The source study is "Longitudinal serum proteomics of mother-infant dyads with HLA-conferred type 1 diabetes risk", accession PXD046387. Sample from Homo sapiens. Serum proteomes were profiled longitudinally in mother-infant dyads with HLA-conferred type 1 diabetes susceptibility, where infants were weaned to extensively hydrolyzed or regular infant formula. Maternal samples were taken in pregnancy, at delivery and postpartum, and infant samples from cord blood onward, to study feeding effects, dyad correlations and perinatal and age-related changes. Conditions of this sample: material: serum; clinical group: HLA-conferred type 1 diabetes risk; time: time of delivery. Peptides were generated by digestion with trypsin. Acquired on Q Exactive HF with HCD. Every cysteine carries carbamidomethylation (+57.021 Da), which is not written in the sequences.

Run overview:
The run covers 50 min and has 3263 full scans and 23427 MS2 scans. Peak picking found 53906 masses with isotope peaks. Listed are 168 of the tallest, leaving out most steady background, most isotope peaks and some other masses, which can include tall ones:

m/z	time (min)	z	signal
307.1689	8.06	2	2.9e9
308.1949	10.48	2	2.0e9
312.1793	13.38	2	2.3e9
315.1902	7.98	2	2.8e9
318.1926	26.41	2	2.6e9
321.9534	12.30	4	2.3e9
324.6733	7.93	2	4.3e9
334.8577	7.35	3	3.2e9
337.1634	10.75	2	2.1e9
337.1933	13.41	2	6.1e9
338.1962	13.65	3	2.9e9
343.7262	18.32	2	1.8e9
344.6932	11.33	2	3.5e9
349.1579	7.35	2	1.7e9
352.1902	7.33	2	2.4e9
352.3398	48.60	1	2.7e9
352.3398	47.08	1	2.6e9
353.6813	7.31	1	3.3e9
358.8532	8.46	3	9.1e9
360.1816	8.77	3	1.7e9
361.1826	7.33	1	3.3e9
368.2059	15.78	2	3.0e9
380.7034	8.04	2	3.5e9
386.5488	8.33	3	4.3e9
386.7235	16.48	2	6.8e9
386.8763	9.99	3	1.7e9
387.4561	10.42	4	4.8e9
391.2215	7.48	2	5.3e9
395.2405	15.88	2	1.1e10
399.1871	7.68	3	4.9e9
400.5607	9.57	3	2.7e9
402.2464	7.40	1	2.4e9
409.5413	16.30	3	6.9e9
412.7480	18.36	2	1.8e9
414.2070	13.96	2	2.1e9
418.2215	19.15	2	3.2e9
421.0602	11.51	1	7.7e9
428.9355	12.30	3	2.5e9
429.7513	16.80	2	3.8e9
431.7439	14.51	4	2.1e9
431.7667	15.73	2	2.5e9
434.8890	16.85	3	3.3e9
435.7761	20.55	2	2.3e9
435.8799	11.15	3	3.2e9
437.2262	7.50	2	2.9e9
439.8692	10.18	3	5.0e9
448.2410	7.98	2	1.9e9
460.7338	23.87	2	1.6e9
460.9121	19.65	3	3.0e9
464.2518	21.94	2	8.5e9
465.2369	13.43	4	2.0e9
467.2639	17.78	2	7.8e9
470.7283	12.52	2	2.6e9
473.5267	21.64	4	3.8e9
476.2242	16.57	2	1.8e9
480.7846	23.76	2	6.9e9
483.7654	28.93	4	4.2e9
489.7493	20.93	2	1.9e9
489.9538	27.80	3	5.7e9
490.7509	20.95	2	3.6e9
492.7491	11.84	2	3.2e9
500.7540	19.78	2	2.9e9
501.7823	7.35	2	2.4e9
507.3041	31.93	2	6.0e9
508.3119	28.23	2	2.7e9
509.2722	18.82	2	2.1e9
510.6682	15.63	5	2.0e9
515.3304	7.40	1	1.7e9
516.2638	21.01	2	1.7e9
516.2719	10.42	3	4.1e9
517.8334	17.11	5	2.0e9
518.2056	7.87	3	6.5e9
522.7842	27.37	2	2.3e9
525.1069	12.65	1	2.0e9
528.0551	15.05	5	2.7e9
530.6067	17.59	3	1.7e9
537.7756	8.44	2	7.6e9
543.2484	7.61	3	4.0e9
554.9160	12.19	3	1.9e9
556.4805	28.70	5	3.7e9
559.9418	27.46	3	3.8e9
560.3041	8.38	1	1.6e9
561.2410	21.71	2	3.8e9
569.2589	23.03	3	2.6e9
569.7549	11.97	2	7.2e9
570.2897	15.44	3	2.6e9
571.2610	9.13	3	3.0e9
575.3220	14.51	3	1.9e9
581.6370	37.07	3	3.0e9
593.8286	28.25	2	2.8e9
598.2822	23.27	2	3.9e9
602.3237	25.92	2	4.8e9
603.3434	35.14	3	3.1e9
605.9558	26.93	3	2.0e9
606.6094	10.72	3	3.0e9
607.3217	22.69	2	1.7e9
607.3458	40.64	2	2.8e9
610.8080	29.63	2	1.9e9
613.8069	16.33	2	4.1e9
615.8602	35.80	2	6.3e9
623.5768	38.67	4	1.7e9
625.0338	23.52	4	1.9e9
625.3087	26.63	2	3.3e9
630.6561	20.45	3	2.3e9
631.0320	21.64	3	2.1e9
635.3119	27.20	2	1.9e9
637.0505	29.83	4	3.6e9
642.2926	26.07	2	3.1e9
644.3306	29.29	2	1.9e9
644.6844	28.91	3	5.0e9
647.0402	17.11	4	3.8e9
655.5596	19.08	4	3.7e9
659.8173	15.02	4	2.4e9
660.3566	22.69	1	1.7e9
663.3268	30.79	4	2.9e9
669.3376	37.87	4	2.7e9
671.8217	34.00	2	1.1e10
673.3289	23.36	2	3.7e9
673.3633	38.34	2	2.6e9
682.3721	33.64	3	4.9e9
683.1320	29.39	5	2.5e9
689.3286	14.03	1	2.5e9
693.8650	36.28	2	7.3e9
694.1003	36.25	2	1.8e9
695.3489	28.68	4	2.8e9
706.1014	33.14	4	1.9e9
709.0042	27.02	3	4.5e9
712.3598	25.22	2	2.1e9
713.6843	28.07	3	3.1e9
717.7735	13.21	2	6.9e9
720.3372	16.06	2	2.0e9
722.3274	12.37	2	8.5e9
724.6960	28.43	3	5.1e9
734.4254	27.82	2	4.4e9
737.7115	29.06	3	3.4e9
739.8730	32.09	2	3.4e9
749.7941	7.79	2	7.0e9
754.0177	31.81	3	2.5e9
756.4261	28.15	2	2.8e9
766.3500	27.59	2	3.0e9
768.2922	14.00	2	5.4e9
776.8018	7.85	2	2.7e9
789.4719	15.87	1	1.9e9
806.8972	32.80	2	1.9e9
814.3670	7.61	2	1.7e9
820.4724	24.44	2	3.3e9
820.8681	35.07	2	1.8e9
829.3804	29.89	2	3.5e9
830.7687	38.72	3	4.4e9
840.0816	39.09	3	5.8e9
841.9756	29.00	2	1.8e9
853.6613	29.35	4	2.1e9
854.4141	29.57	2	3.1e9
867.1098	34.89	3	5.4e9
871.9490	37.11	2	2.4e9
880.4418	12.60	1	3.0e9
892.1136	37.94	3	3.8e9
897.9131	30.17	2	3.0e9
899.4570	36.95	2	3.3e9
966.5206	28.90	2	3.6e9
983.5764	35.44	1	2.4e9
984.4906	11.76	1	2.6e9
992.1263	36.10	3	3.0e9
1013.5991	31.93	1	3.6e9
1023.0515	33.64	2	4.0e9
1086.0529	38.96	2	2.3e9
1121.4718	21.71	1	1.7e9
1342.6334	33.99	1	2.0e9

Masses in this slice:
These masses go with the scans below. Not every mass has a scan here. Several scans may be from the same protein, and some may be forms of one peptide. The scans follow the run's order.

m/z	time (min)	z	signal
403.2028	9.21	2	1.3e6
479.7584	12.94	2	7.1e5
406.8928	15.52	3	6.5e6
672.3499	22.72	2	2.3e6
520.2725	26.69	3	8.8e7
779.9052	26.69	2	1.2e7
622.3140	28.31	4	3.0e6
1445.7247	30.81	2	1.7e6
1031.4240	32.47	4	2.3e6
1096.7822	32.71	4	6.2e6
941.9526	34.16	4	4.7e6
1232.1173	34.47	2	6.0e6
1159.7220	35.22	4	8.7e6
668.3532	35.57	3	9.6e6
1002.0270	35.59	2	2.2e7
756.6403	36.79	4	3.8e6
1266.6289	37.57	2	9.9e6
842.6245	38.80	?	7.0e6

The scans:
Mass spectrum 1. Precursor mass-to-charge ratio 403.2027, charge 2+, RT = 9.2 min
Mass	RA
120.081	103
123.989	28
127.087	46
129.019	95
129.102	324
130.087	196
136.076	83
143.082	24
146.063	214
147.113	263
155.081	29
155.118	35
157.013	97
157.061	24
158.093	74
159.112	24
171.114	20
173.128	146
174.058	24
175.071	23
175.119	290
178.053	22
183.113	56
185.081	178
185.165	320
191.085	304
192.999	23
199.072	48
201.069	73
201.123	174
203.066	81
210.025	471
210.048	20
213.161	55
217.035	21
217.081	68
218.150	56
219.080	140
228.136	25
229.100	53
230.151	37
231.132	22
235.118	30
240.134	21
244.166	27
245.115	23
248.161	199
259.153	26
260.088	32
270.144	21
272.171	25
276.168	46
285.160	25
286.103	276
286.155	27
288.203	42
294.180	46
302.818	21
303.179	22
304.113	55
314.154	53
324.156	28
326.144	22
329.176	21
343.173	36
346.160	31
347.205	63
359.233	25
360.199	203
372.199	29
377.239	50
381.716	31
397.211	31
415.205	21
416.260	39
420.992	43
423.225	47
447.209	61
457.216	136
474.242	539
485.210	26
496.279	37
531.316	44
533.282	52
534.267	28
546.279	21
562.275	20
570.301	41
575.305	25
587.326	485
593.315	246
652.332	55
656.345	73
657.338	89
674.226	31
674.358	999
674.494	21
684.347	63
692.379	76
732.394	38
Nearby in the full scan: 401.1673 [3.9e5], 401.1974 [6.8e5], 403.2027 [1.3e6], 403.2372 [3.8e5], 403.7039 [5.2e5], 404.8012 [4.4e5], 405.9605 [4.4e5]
First choice: MSLNGQR
Confidence: 99%
Marked peaks: 175.119: y1, 303.179: y2, 360.199: y3, 474.242: y4, 587.326: y5, 674.358: y6, 219.080: b2, 158.093: y1-NH3, 286.155: y2-NH3, 343.173: y3-NH3, 457.216: y4-NH3, 570.301: y5-NH3, 656.345: y6-H2O, 657.338: y6-NH3, 201.069: b2-H2O, 314.154: b3-H2O, 191.085: a2

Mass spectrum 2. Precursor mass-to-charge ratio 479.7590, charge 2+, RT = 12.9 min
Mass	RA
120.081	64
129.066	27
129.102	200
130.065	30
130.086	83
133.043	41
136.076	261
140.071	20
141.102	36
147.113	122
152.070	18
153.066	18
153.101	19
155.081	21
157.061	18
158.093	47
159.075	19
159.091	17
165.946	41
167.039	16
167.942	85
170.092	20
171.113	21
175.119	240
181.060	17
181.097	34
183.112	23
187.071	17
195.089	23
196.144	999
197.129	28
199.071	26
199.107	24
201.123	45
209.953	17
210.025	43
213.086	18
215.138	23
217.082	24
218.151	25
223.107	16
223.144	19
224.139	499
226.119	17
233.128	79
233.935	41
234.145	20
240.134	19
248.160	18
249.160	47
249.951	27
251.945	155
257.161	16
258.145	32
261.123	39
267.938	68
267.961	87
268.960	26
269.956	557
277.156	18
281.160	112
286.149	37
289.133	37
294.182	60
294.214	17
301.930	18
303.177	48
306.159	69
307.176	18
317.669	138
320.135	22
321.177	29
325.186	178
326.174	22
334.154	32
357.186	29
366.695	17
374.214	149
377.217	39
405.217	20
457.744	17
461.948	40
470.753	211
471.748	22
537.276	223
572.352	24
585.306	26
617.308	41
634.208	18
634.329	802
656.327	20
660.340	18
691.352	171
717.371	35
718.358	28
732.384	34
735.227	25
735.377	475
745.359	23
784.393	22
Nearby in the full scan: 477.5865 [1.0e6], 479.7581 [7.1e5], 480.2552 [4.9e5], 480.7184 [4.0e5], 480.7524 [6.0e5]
First choice: no peptide assigned

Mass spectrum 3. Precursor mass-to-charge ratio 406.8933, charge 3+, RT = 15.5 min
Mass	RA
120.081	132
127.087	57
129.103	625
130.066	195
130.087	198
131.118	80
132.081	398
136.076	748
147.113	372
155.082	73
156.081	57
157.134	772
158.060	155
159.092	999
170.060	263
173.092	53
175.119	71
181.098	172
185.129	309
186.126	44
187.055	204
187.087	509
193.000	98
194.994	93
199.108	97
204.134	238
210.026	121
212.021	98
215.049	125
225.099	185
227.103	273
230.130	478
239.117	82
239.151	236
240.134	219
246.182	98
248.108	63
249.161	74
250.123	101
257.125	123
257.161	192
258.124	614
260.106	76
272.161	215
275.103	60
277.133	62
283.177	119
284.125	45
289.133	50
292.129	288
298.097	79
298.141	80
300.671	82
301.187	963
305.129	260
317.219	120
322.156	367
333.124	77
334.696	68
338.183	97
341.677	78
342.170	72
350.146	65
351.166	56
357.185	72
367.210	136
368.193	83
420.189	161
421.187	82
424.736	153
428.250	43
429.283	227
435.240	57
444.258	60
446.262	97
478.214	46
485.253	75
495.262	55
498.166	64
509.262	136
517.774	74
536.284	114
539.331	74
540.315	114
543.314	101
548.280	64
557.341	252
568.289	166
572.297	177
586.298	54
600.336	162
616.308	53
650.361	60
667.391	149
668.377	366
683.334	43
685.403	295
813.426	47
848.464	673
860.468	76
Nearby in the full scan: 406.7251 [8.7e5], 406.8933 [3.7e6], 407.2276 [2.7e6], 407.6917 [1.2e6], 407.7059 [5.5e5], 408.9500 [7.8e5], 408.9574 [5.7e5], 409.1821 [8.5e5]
First choice: LAWYQQKPGK
Confidence: 99%
Marked peaks: 147.113: y1, 204.134: y2, 301.187: y3, 429.283: y4, 557.341: y5, 685.403: y6, 848.464: y7, 424.736: y7++, 517.774: y8++, 185.129: b2, 129.103: y1-H2O, 130.087: y1-NH3, 186.126: y2-H2O, 283.177: y3-H2O, 540.315: y5-NH3, 668.377: y6-NH3, 509.262: y8-NH3++, 157.134: a2, 420.189: YQQ internal, 421.187: AWY internal, 548.280: YQQK internal, 136.076: imm(Y), 159.092: imm(W)

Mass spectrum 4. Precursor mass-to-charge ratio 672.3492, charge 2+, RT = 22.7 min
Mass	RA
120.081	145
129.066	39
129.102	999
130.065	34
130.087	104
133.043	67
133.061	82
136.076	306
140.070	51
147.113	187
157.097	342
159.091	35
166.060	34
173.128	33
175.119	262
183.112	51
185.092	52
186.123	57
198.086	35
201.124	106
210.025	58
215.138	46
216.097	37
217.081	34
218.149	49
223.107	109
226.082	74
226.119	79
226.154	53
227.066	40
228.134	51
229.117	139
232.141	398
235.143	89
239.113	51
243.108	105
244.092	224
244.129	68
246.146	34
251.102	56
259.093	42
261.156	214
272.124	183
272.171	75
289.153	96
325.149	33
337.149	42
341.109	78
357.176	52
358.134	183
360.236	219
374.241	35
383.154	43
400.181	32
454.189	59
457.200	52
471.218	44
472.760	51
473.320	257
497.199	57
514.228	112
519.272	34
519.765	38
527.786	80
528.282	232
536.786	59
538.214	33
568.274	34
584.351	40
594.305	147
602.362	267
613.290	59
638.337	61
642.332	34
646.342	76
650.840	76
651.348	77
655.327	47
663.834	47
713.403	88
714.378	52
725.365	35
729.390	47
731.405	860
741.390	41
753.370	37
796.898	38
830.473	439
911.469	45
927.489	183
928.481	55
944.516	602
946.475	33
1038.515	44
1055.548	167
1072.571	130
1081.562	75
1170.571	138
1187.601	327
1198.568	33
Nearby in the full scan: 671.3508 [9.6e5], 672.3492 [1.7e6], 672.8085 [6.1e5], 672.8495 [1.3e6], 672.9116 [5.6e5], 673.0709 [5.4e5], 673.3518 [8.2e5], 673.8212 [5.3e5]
First choice: (+43.01)-IDQNVEELKGR
Confidence: 85%
Marked peaks: 175.119: y1, 232.141: y2, 360.236: y3, 473.320: y4, 602.362: y5, 731.405: y6, 830.473: y7, 944.516: y8, 472.760: y8++, 1072.571: y9, 536.786: y9++, 1187.601: y10, 594.305: y10++, 157.097: b1, 272.124: b2, 400.181: b3, 514.228: b4, 613.290: b5, 584.351: y5-H2O, 714.378: y6-NH3, 927.489: y8-NH3, 1055.548: y9-NH3, 527.786: y9-H2O++, 528.282: y9-NH3++, 1170.571: y10-NH3, 383.154: b3-NH3, 497.199: b4-NH3, 129.102: a1, 244.129: a2, 663.834: prec-NH3++, 186.123: KG internal, 201.124: VE-CO internal, 216.097: DQ-CO internal, 229.117: VE internal, 243.108: QN internal, 244.092: DQ internal, 259.093: EE internal, 358.134: DQN internal, 471.218: QNVE internal

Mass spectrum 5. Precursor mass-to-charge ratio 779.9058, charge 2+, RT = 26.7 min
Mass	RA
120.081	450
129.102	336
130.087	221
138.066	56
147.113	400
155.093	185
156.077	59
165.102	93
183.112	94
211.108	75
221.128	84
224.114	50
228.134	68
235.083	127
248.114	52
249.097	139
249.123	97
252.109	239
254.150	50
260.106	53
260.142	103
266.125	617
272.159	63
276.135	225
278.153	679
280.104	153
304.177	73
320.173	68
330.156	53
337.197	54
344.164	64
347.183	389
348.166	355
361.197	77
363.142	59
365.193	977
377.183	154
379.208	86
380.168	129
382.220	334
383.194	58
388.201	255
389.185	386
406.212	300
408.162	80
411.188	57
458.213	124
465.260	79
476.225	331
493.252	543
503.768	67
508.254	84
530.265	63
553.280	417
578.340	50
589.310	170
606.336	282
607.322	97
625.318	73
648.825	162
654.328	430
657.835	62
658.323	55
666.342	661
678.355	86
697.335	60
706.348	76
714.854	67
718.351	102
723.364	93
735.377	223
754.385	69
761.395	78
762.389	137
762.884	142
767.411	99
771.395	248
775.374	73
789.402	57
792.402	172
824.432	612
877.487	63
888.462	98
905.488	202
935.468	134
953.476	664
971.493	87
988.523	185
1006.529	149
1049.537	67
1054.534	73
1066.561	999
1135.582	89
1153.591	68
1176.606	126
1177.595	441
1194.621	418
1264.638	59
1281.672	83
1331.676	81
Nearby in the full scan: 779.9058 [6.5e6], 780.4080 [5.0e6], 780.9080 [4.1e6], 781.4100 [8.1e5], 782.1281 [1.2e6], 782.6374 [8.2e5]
First choice: LNHQLEGLTFQMK
Confidence: 99%
Marked peaks: 147.113: y1, 278.153: y2, 406.212: y3, 553.280: y4, 654.328: y5, 767.411: y6, 824.432: y7, 953.476: y8, 1066.561: y9, 1194.621: y10, 1331.676: y11, 666.342: y11++, 723.364: y12++, 228.134: b2, 365.193: b3, 493.252: b4, 606.336: b5, 735.377: b6, 792.402: b7, 905.488: b8, 1006.529: b9, 503.768: b9++, 1153.591: b10, 129.102: y1-H2O, 130.087: y1-NH3, 260.142: y2-H2O, 388.201: y3-H2O, 389.185: y3-NH3, 935.468: y8-H2O, 1049.537: y9-NH3, 1176.606: y10-H2O, 1177.595: y10-NH3, 657.835: y11-NH3++, 714.854: y12-NH3++, 211.108: b2-NH3, 347.183: b3-H2O, 348.166: b3-NH3, 476.225: b4-NH3, 589.310: b5-NH3, 718.351: b6-NH3, 775.374: b7-NH3, 888.462: b8-NH3, 988.523: b9-H2O, 1135.582: b10-H2O, 1264.638: b11-NH3, 337.197: a3, 465.260: a4, 578.340: a5, 877.487: a8, 771.395: prec-NH3++, 221.128: TF-CO internal, 224.114: NH-CO internal, 249.123: TF internal, 252.109: NH internal, 254.150: GLT-H2O internal, 260.106: QM internal, 266.125: HQ internal, 272.159: GLT internal, 276.135: FQ internal, 377.183: TFQ internal, 379.208: HQL internal, 380.168: NHQ internal, 508.254: HQLE internal, 120.081: imm(F)

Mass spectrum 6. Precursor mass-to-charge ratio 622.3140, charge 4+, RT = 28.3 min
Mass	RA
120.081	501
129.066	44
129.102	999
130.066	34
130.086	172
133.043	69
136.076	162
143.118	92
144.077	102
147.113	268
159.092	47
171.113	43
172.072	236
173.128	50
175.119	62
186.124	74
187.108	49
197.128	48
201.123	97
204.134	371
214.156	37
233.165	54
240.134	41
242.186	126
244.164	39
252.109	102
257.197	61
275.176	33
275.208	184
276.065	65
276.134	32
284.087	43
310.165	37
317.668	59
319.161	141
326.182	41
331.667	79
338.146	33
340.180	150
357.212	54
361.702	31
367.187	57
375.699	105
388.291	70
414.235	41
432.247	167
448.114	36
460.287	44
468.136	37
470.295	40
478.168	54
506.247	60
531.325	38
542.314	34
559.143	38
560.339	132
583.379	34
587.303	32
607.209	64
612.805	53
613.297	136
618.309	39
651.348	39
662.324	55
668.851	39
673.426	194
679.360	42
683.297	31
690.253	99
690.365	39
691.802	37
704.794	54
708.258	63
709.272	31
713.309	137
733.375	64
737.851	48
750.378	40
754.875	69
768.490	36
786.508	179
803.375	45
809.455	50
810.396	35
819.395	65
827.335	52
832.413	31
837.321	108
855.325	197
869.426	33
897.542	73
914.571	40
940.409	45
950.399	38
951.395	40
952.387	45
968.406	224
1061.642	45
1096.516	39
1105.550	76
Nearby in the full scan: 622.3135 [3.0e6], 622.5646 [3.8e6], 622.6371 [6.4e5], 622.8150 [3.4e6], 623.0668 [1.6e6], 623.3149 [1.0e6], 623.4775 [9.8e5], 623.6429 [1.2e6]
First choice: (+43.01)-QLKEHAVEGDCDFQLLKLDGK
Confidence: 90%
Marked peaks: 147.113: y1, 204.134: y2, 319.161: y3, 432.247: y4, 560.339: y5, 673.426: y6, 786.508: y7, 914.571: y8, 1061.642: y9, 531.325: y9++, 668.851: y11++, 754.875: y13++, 819.395: y14++, 172.072: b1, 679.360: b5, 340.180: b5++, 375.699: b6++, 713.309: b12++, 129.102: y1-H2O, 130.086: y1-NH3, 186.124: y2-H2O, 187.108: y2-NH3, 414.235: y4-H2O, 897.542: y8-NH3, 810.396: y14-H2O++, 662.324: b5-NH3, 331.667: b5-NH3++, 367.187: b6-NH3++, 704.794: b12-NH3++, 144.077: a1, 143.118: AV-CO internal, 171.113: AV internal, 242.186: LK internal, 276.065: DC internal, 276.134: FQ internal, 338.146: EHA internal, 357.212: KLD internal, 448.114: GDCD internal, 470.295: LKLD internal, 120.081: imm(F), 133.043: imm(C(cam))

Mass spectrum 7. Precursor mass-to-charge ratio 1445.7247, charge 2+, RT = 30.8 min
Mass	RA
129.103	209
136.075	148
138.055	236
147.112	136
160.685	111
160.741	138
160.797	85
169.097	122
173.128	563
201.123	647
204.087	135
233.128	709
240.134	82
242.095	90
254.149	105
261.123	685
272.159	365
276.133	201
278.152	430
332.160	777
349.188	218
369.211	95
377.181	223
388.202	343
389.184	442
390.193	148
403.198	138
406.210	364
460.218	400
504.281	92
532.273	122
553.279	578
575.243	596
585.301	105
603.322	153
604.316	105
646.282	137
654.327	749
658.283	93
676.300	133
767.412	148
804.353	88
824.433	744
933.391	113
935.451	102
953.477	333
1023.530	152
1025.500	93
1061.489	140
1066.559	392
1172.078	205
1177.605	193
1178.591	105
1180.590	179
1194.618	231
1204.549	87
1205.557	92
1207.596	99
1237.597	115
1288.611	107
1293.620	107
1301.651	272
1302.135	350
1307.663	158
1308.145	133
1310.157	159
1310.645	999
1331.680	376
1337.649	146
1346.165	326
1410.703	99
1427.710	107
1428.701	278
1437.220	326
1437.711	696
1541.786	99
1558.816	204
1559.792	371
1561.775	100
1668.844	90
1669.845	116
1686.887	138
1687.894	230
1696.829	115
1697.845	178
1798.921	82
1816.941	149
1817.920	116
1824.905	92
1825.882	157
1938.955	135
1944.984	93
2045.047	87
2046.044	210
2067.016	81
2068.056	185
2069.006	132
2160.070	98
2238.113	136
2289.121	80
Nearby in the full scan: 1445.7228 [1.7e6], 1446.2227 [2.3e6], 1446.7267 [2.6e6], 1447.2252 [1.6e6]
Relative to scan 5, this peptide measures about 1331.64 Da heavier. Shared peaks include that scan's y4, y5, y6, y7, y8, y9, y10 and y11. Shifted by that mass: scan 5's b3 to 1696.829 (b15 here), b4 to 1824.905 (b16 here), b6 to 2067.016 (b18 here).
First choice: SLAPYAQDTQEKLNHQLEGLTFQMK
Confidence: 99%
Marked peaks: 147.112: y1, 278.152: y2, 406.210: y3, 553.279: y4, 654.327: y5, 767.412: y6, 824.433: y7, 953.477: y8, 1066.559: y9, 1194.618: y10, 1331.680: y11, 1558.816: y13, 1686.887: y14, 2045.047: y17, 2160.070: y18, 1310.157: y22++, 201.123: b2, 272.159: b3, 369.211: b4, 532.273: b5, 1204.549: b11, 1696.829: b15, 1824.905: b16, 2067.016: b18, 129.103: y1-H2O, 261.123: y2-NH3, 388.202: y3-H2O, 389.184: y3-NH3, 1177.605: y10-NH3, 1798.921: y15-NH3, 254.149: b3-H2O, 585.301: b6-H2O, 1427.710: b13-H2O, 1428.701: b13-NH3, 1025.500: b18-NH3++, 173.128: a2, 504.281: a5, 1668.844: a15, 1437.220: prec-NH3++, 169.097: AP internal, 276.133: FQ internal, 332.160: APY internal, 377.181: TFQ internal, 403.198: APYA internal, 460.218: PYAQ internal, 575.243: PYAQD internal, 136.075: imm(Y), 1205.557: b11 isotope, 1437.711: prec-NH3++ isotope, 1669.845: a15 isotope, 1687.894: y14 isotope, 1697.845: b15 isotope

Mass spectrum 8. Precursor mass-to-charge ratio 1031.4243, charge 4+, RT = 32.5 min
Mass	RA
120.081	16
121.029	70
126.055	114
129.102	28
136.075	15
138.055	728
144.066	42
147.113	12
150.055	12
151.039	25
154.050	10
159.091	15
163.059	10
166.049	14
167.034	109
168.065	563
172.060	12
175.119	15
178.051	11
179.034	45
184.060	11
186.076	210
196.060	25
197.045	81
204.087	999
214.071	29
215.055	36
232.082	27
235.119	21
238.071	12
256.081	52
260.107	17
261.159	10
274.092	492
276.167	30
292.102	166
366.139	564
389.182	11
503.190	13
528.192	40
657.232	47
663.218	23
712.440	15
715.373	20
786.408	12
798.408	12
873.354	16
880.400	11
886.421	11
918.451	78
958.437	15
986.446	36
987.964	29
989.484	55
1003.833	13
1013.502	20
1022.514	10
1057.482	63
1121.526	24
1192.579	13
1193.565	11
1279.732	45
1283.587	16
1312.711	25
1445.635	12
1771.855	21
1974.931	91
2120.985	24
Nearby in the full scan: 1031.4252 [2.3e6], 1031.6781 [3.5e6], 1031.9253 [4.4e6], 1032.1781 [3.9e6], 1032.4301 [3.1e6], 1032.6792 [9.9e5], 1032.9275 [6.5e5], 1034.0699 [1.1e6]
First choice: VCQDCPLLAPLN(+2350.83)DTR
Confidence: 90%
Marked peaks: 175.119: y1, 276.167: y2, 715.373: y6, 786.408: y7, 260.107: b2, 503.190: b4, 663.218: b5, 873.354: b7, 986.446: b8, 1057.482: b9, 138.055: oxonium HexNAc fragment, 144.066: oxonium HexNAc fragment, 168.065: oxonium HexNAc-2H2O, 186.076: oxonium HexNAc-H2O, 204.087: oxonium HexNAc, 274.092: oxonium NeuAc-H2O, 292.102: oxonium NeuAc, 366.139: oxonium HexHexNAc, 528.192: oxonium Hex2HexNAc, 657.232: oxonium HexHexNAcNeuAc, 886.421: Y0++, 987.964: Y1++, 1771.855: Y0, 1974.931: Y1, 2120.985: Y1+Fuc

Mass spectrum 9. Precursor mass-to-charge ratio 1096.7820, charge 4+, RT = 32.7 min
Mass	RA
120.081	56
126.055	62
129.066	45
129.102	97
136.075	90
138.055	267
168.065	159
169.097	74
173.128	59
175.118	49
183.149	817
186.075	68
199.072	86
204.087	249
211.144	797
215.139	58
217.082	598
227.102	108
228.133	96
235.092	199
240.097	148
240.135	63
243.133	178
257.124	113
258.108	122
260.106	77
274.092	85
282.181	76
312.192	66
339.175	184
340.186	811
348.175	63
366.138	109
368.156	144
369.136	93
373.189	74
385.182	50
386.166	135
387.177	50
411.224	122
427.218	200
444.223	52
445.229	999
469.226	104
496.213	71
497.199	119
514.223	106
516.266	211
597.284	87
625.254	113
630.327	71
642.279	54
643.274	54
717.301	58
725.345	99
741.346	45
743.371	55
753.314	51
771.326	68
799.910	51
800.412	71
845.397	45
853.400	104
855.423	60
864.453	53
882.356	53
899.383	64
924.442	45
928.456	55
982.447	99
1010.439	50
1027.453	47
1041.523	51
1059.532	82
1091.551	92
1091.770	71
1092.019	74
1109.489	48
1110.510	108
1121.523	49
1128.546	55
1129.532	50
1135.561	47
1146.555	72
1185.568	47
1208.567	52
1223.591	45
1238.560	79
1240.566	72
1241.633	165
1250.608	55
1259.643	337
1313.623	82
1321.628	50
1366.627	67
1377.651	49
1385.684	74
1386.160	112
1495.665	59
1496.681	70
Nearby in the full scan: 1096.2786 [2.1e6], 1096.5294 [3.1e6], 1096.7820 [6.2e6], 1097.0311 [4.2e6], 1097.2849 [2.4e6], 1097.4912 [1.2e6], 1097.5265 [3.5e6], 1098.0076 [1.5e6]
First choice: EKESQDKTLSLPELEQQQEQQQEQQQEQVQMLAPLES as its M+2 isotope
Confidence: 85%
Marked peaks: 235.092: y2, 348.175: y3, 445.229: y4, 516.266: y5, 717.301: b6, 845.397: b7, 1059.532: b9, 1146.555: b10, 1259.643: b11, 630.327: b11++, 743.371: b13++, 799.910: b14++, 928.456: b16++, 1377.651: b23++, 217.082: y2-H2O, 427.218: y4-H2O, 240.135: b2-H2O, 1041.523: b9-H2O, 1128.546: b10-H2O, 1129.532: b10-NH3, 1241.633: b11-H2O, 855.423: b15-H2O++, 1091.770: prec-H2O++++, 1092.019: prec-NH3++++, 282.181: LAP internal, 340.186: LPE internal, 368.156: EQQ-H2O internal, 373.189: QML internal, 385.182: QQQ internal, 386.166: EQQ internal, 411.224: APLE internal, 444.223: QMLA internal, 469.226: PELE internal, 514.223: EQQQ internal, 597.284: PELEQ internal, 725.345: PELEQQ internal, 800.412: b14++ isotope

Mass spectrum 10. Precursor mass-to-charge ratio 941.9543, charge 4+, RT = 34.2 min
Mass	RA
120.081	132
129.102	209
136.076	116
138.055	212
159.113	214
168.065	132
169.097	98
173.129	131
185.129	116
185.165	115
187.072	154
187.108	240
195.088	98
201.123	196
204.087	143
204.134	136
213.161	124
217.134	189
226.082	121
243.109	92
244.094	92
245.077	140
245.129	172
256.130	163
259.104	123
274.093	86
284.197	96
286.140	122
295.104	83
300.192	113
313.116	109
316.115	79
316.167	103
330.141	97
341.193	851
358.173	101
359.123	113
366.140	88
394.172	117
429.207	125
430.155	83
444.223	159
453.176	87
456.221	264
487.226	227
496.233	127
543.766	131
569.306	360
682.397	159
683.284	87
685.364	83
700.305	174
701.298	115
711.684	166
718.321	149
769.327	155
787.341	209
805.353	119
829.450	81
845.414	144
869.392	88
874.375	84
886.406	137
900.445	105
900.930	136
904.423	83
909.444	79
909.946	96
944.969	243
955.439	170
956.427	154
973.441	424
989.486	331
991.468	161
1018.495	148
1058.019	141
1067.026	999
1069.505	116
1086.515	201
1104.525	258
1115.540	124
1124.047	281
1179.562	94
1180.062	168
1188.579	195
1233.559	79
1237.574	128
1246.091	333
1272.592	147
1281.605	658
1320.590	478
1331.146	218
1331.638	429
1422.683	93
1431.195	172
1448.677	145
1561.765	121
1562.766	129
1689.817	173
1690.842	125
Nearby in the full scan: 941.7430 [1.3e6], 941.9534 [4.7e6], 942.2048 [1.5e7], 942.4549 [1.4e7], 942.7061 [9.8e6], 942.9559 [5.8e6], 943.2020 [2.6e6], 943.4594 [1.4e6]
First choice: VSNGAGTMSVSLVADENPFAQGALKSEDCFILDHGK
Confidence: 99%
Marked peaks: 204.134: y2, 341.193: y3, 456.221: y4, 569.306: y5, 682.397: y6, 829.450: y7, 989.486: y8, 1233.559: y10, 1320.590: y11, 1448.677: y12, 1561.765: y13, 1689.817: y15, 845.414: y15++, 909.444: y16++, 944.969: y17++, 1018.495: y18++, 1067.026: y19++, 711.684: y19+++, 1124.047: y20++, 1188.579: y21++, 1246.091: y22++, 1281.605: y23++, 1431.195: y26++, 187.108: b2, 358.173: b4, 429.207: b5, 718.321: b8, 805.353: b9, 904.423: b10, 991.468: b11, 1104.525: b12, 1331.146: b27++, 129.102: y1-H2O, 543.766: y9-H2O++, 900.445: y16-H2O++, 900.930: y16-NH3++, 1058.019: y19-H2O++, 1115.540: y20-NH3++, 1179.562: y21-H2O++, 1180.062: y21-NH3++, 1237.574: y22-NH3++, 1272.592: y23-H2O++, 1422.683: y26-NH3++, 169.097: b2-H2O, 700.305: b8-H2O, 701.298: b8-NH3, 787.341: b9-H2O, 886.406: b10-H2O, 973.441: b11-H2O, 1086.515: b12-H2O, 159.113: a2, 173.129: SL-CO internal, 185.129: AL internal, 185.165: LV-CO internal, 187.072: AD internal, 195.088: HG internal, 201.123: SL internal, 213.161: LV internal, 217.134: PF-CO internal, 226.082: EN-H2O internal, 243.109: NGA internal, 244.094: EN internal, 245.077: DE internal, 245.129: PF internal, 259.104: SNG internal, 284.197: LVA internal, 286.140: VAD internal, 300.192: VSL internal, 316.115: ADE internal, 316.167: PFA internal, 330.141: SNGA internal, 359.123: DEN internal, 430.155: ADEN internal, 444.223: PFAQ internal, 120.081: imm(F), 909.946: y16++ isotope, 1331.638: b27++ isotope, 1562.766: y13 isotope

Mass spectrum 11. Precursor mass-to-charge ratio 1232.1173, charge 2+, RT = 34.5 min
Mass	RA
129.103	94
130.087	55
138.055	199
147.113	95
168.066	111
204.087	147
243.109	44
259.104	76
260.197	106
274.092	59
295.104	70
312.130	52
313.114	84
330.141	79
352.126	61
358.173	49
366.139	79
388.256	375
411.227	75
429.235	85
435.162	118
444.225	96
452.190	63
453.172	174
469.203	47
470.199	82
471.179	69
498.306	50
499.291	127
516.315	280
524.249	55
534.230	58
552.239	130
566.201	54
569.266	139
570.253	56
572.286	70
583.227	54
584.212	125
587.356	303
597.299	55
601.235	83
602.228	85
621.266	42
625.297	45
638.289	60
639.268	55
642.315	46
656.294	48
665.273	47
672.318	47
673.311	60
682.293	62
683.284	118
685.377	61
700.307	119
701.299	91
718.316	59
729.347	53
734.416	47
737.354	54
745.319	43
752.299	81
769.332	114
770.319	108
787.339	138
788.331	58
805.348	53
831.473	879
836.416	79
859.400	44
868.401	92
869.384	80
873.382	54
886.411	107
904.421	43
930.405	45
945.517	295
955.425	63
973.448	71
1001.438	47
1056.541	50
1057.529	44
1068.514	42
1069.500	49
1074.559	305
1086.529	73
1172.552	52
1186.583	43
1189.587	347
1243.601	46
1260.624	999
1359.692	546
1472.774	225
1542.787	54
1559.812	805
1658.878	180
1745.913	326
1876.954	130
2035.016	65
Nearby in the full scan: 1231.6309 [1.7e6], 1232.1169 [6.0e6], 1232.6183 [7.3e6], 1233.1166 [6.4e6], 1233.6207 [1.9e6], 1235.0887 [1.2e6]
Compared with scan 10, this peptide measures about 1301.57 Da lighter. Shared peaks include that scan's b4, b8, b9 and b10. Shifted by that mass: scan 10's y12 to 147.113 (y1 here), y13 to 260.197 (y2 here), y15 to 388.256 (y4 here).
First choice: VSNGAGTMSVSLVADENPFAQGALK
Confidence: 99%
Marked peaks: 147.113: y1, 260.197: y2, 388.256: y4, 516.315: y5, 587.356: y6, 734.416: y7, 831.473: y8, 945.517: y9, 1074.559: y10, 1189.587: y11, 1260.624: y12, 1359.692: y13, 1472.774: y14, 1559.812: y15, 1658.878: y16, 1745.913: y17, 1876.954: y18, 2035.016: y20, 358.173: b4, 718.316: b8, 805.348: b9, 904.421: b10, 129.103: y1-H2O, 130.087: y1-NH3, 499.291: y5-NH3, 1056.541: y10-H2O, 1057.529: y10-NH3, 1172.552: y11-NH3, 1243.601: y12-NH3, 1542.787: y15-NH3, 469.203: b6-NH3, 569.266: b7-H2O, 570.253: b7-NH3, 700.307: b8-H2O, 701.299: b8-NH3, 787.339: b9-H2O, 788.331: b9-NH3, 886.411: b10-H2O, 973.448: b11-H2O, 1086.529: b12-H2O, 1186.583: b13-NH3, 243.109: NGA internal, 259.104: SNG internal, 330.141: SNGA internal, 444.225: PFAQ internal, 572.286: PFAQGA internal

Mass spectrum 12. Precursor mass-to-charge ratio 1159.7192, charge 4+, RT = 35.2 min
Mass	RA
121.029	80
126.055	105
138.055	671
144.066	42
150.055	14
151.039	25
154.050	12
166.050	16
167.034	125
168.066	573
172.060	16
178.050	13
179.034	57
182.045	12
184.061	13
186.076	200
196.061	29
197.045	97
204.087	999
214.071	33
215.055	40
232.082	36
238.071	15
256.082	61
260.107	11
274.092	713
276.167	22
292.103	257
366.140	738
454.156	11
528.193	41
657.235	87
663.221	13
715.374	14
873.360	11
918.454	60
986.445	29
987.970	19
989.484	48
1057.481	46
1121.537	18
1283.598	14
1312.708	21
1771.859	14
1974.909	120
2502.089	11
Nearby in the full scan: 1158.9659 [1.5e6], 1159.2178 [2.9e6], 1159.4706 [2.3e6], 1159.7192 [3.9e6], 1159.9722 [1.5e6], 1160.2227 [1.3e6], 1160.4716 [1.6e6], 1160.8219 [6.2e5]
First choice: VCQDCPLLAPLNDTR with an N-glycan of about 2864 Da, composition not settled
Confidence: 90%
Marked peaks: 276.167: y2, 715.374: y6, 260.107: b2, 663.221: b5, 873.360: b7, 986.445: b8, 1057.481: b9, 138.055: oxonium HexNAc fragment, 144.066: oxonium HexNAc fragment, 168.066: oxonium HexNAc-2H2O, 186.076: oxonium HexNAc-H2O, 204.087: oxonium HexNAc, 366.140: oxonium HexHexNAc, 528.193: oxonium Hex2HexNAc, 987.970: Y1++, 1771.859: Y0

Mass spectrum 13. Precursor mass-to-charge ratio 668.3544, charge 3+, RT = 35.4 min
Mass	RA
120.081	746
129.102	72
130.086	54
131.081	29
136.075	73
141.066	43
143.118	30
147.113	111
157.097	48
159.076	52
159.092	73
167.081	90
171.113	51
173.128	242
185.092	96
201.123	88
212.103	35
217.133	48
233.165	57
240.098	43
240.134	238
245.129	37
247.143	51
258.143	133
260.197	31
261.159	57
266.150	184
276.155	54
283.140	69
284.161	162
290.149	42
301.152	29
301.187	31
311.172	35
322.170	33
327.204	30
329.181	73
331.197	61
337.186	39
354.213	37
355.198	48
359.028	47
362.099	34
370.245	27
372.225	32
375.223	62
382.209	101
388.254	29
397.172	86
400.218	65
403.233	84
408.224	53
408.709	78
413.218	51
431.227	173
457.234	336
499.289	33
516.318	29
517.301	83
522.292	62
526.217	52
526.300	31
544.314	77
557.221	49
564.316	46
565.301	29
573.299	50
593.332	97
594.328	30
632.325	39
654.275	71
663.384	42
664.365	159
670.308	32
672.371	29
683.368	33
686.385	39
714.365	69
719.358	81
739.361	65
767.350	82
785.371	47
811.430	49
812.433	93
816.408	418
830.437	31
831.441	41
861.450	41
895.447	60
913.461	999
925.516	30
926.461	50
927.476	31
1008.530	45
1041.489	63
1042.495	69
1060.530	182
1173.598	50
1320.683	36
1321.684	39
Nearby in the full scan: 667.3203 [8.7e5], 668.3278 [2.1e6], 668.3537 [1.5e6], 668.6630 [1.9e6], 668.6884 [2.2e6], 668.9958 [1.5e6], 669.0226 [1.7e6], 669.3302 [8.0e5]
First choice: GTVAAPSVFIFPPSDEQLK
Confidence: 99%
Marked peaks: 147.113: y1, 260.197: y2, 388.254: y3, 517.301: y4, 632.325: y5, 719.358: y6, 816.408: y7, 408.709: y7++, 913.461: y8, 457.234: y8++, 1060.530: y9, 1320.683: y11, 159.076: b2, 258.143: b3, 329.181: b4, 400.218: b5, 683.368: b8, 830.437: b9, 129.102: y1-H2O, 130.086: y1-NH3, 370.245: y3-H2O, 499.289: y4-H2O, 895.447: y8-H2O, 141.066: b2-H2O, 240.134: b3-H2O, 311.172: b4-H2O, 382.209: b5-H2O, 812.433: b9-H2O, 925.516: b10-H2O, 131.081: a2, 301.187: a4, 372.225: a5, 143.118: VA-CO internal, 157.097: PS-CO internal, 167.081: PS-H2O internal, 171.113: VA internal, 173.128: TV-CO internal, 185.092: PS internal, 201.123: TV internal, 217.133: FP-CO internal, 233.165: FI-CO internal, 245.129: FP internal, 247.143: VF internal, 261.159: FI internal, 266.150: PSV-H2O internal, 284.161: PSV internal, 355.198: APSV internal, 397.172: PPSD internal, 408.224: FIF internal, 431.227: PSVF internal, 526.217: PPSDE internal, 544.314: PSVFI internal, 557.221: PSDEQ internal, 654.275: PPSDEQ internal, 670.308: PSDEQL internal, 120.081: imm(F), 1321.684: y11 isotope

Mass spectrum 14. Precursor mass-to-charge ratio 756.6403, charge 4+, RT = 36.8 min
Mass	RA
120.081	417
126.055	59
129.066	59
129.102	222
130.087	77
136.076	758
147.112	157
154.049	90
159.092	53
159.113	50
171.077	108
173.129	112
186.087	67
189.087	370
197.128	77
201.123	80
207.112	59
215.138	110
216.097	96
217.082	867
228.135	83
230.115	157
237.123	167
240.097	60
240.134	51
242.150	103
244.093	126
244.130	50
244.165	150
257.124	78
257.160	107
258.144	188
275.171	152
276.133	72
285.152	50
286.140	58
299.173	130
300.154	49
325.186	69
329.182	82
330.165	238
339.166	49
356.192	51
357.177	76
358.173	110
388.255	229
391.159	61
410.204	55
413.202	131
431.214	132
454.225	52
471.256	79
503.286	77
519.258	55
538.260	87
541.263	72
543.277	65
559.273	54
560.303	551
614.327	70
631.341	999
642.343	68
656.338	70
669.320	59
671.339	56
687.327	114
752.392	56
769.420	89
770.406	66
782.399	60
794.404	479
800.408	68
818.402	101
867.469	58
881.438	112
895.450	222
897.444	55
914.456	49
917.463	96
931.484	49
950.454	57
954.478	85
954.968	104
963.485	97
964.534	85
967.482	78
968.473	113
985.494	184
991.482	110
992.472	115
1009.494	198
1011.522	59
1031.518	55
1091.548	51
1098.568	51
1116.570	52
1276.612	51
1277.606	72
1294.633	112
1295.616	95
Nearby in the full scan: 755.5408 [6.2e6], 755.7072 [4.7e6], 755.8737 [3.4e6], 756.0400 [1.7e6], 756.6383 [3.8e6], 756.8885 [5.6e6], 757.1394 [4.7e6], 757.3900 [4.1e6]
First choice: SELTQQLNALFQDKLGEVNTYAGDLQK
Confidence: 99%
Marked peaks: 147.112: y1, 275.171: y2, 388.255: y3, 503.286: y4, 560.303: y5, 631.341: y6, 794.404: y7, 895.450: y8, 1009.494: y9, 1294.633: y12, 963.485: y17++, 217.082: b2, 330.165: b3, 431.214: b4, 559.273: b5, 687.327: b6, 800.408: b7, 914.456: b8, 985.494: b9, 1098.568: b10, 129.102: y1-H2O, 130.087: y1-NH3, 257.160: y2-H2O, 258.144: y2-NH3, 543.277: y5-NH3, 991.482: y9-H2O, 992.472: y9-NH3, 1091.548: y10-NH3, 1276.612: y12-H2O, 1277.606: y12-NH3, 881.438: y16-NH3++, 954.478: y17-H2O++, 954.968: y17-NH3++, 1011.522: y18-NH3++, 413.202: b4-H2O, 541.263: b5-H2O, 669.320: b6-H2O, 782.399: b7-H2O, 967.482: b9-H2O, 968.473: b9-NH3, 189.087: a2, 129.066: AG internal, 186.087: NA internal, 197.128: LT-H2O internal, 215.138: LT internal, 216.097: NT internal, 228.135: LN internal, 230.115: TQ internal, 242.150: QL internal, 244.093: QD internal, 244.130: DK internal, 257.124: QQ internal, 276.133: FQ internal, 286.140: GEV internal, 299.173: LNA internal, 300.154: LGE internal, 356.192: QLN internal, 357.177: DLQ internal, 358.173: TQQ internal, 391.159: FQD internal, 471.256: LTQQ internal, 519.258: FQDK internal, 120.081: imm(F), 136.076: imm(Y)

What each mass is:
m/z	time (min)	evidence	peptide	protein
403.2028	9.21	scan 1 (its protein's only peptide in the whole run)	MSLNGQR	IGFBP2 (rests on one peptide)
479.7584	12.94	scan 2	unassigned	-
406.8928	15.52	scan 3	LAWYQQKPGK	Immunoglobulin kappa light chain (P0DOX7) (or a close relative)
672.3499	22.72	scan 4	(+43.01)-IDQNVEELKGR	APOA4
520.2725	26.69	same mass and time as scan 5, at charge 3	LNHQLEGLTFQMK	APOA4
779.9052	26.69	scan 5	LNHQLEGLTFQMK	APOA4
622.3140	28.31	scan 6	(+43.01)-QLKEHAVEGDCDFQLLKLDGK	AHSG
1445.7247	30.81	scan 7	SLAPYAQDTQEKLNHQLEGLTFQMK	APOA4
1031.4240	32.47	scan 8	VCQDCPLLAPLN(+2350.83)DTR	AHSG
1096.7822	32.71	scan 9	EKESQDKTLSLPELEQQQEQQQEQQQEQVQMLAPLES as its M+2 isotope	APOA4
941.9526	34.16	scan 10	VSNGAGTMSVSLVADENPFAQGALKSEDCFILDHGK	GSN
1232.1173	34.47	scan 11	VSNGAGTMSVSLVADENPFAQGALK	GSN
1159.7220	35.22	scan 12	VCQDCPLLAPLNDTR carrying about 2864 Da of N-glycan of unsettled composition	AHSG
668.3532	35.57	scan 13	GTVAAPSVFIFPPSDEQLK	Immunoglobulin kappa light chain (P0DOX7)
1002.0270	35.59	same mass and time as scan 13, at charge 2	GTVAAPSVFIFPPSDEQLK	Immunoglobulin kappa light chain (P0DOX7)
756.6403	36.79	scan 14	SELTQQLNALFQDKLGEVNTYAGDLQK	APOA4
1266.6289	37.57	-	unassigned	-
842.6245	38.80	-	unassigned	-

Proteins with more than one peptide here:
- Scans 3 and 13: 2 peptides of Immunoglobulin kappa light chain (P0DOX7). These scans cover residues 33-42 and 108-126 of its 214 residues. 1 of the peptides could also come from a close relative.
- Scans 4, 5, 7, 9 and 14: 5 peptides of Apolipoprotein A-IV (APOA4, P06727). These scans cover residues 52-78, 190-200, 222-246 and 360-396 of its 396 residues.
- Scans 6, 8 and 12: 2 peptides of Alpha-2-HS-glycoprotein (AHSG, P02765). These scans cover residues 104-124 and 145-159 of its 367 residues.
- Scans 10 and 11: 2 peptides of Gelsolin (GSN, P06396). These scans cover residues 303-338 of its 782 residues.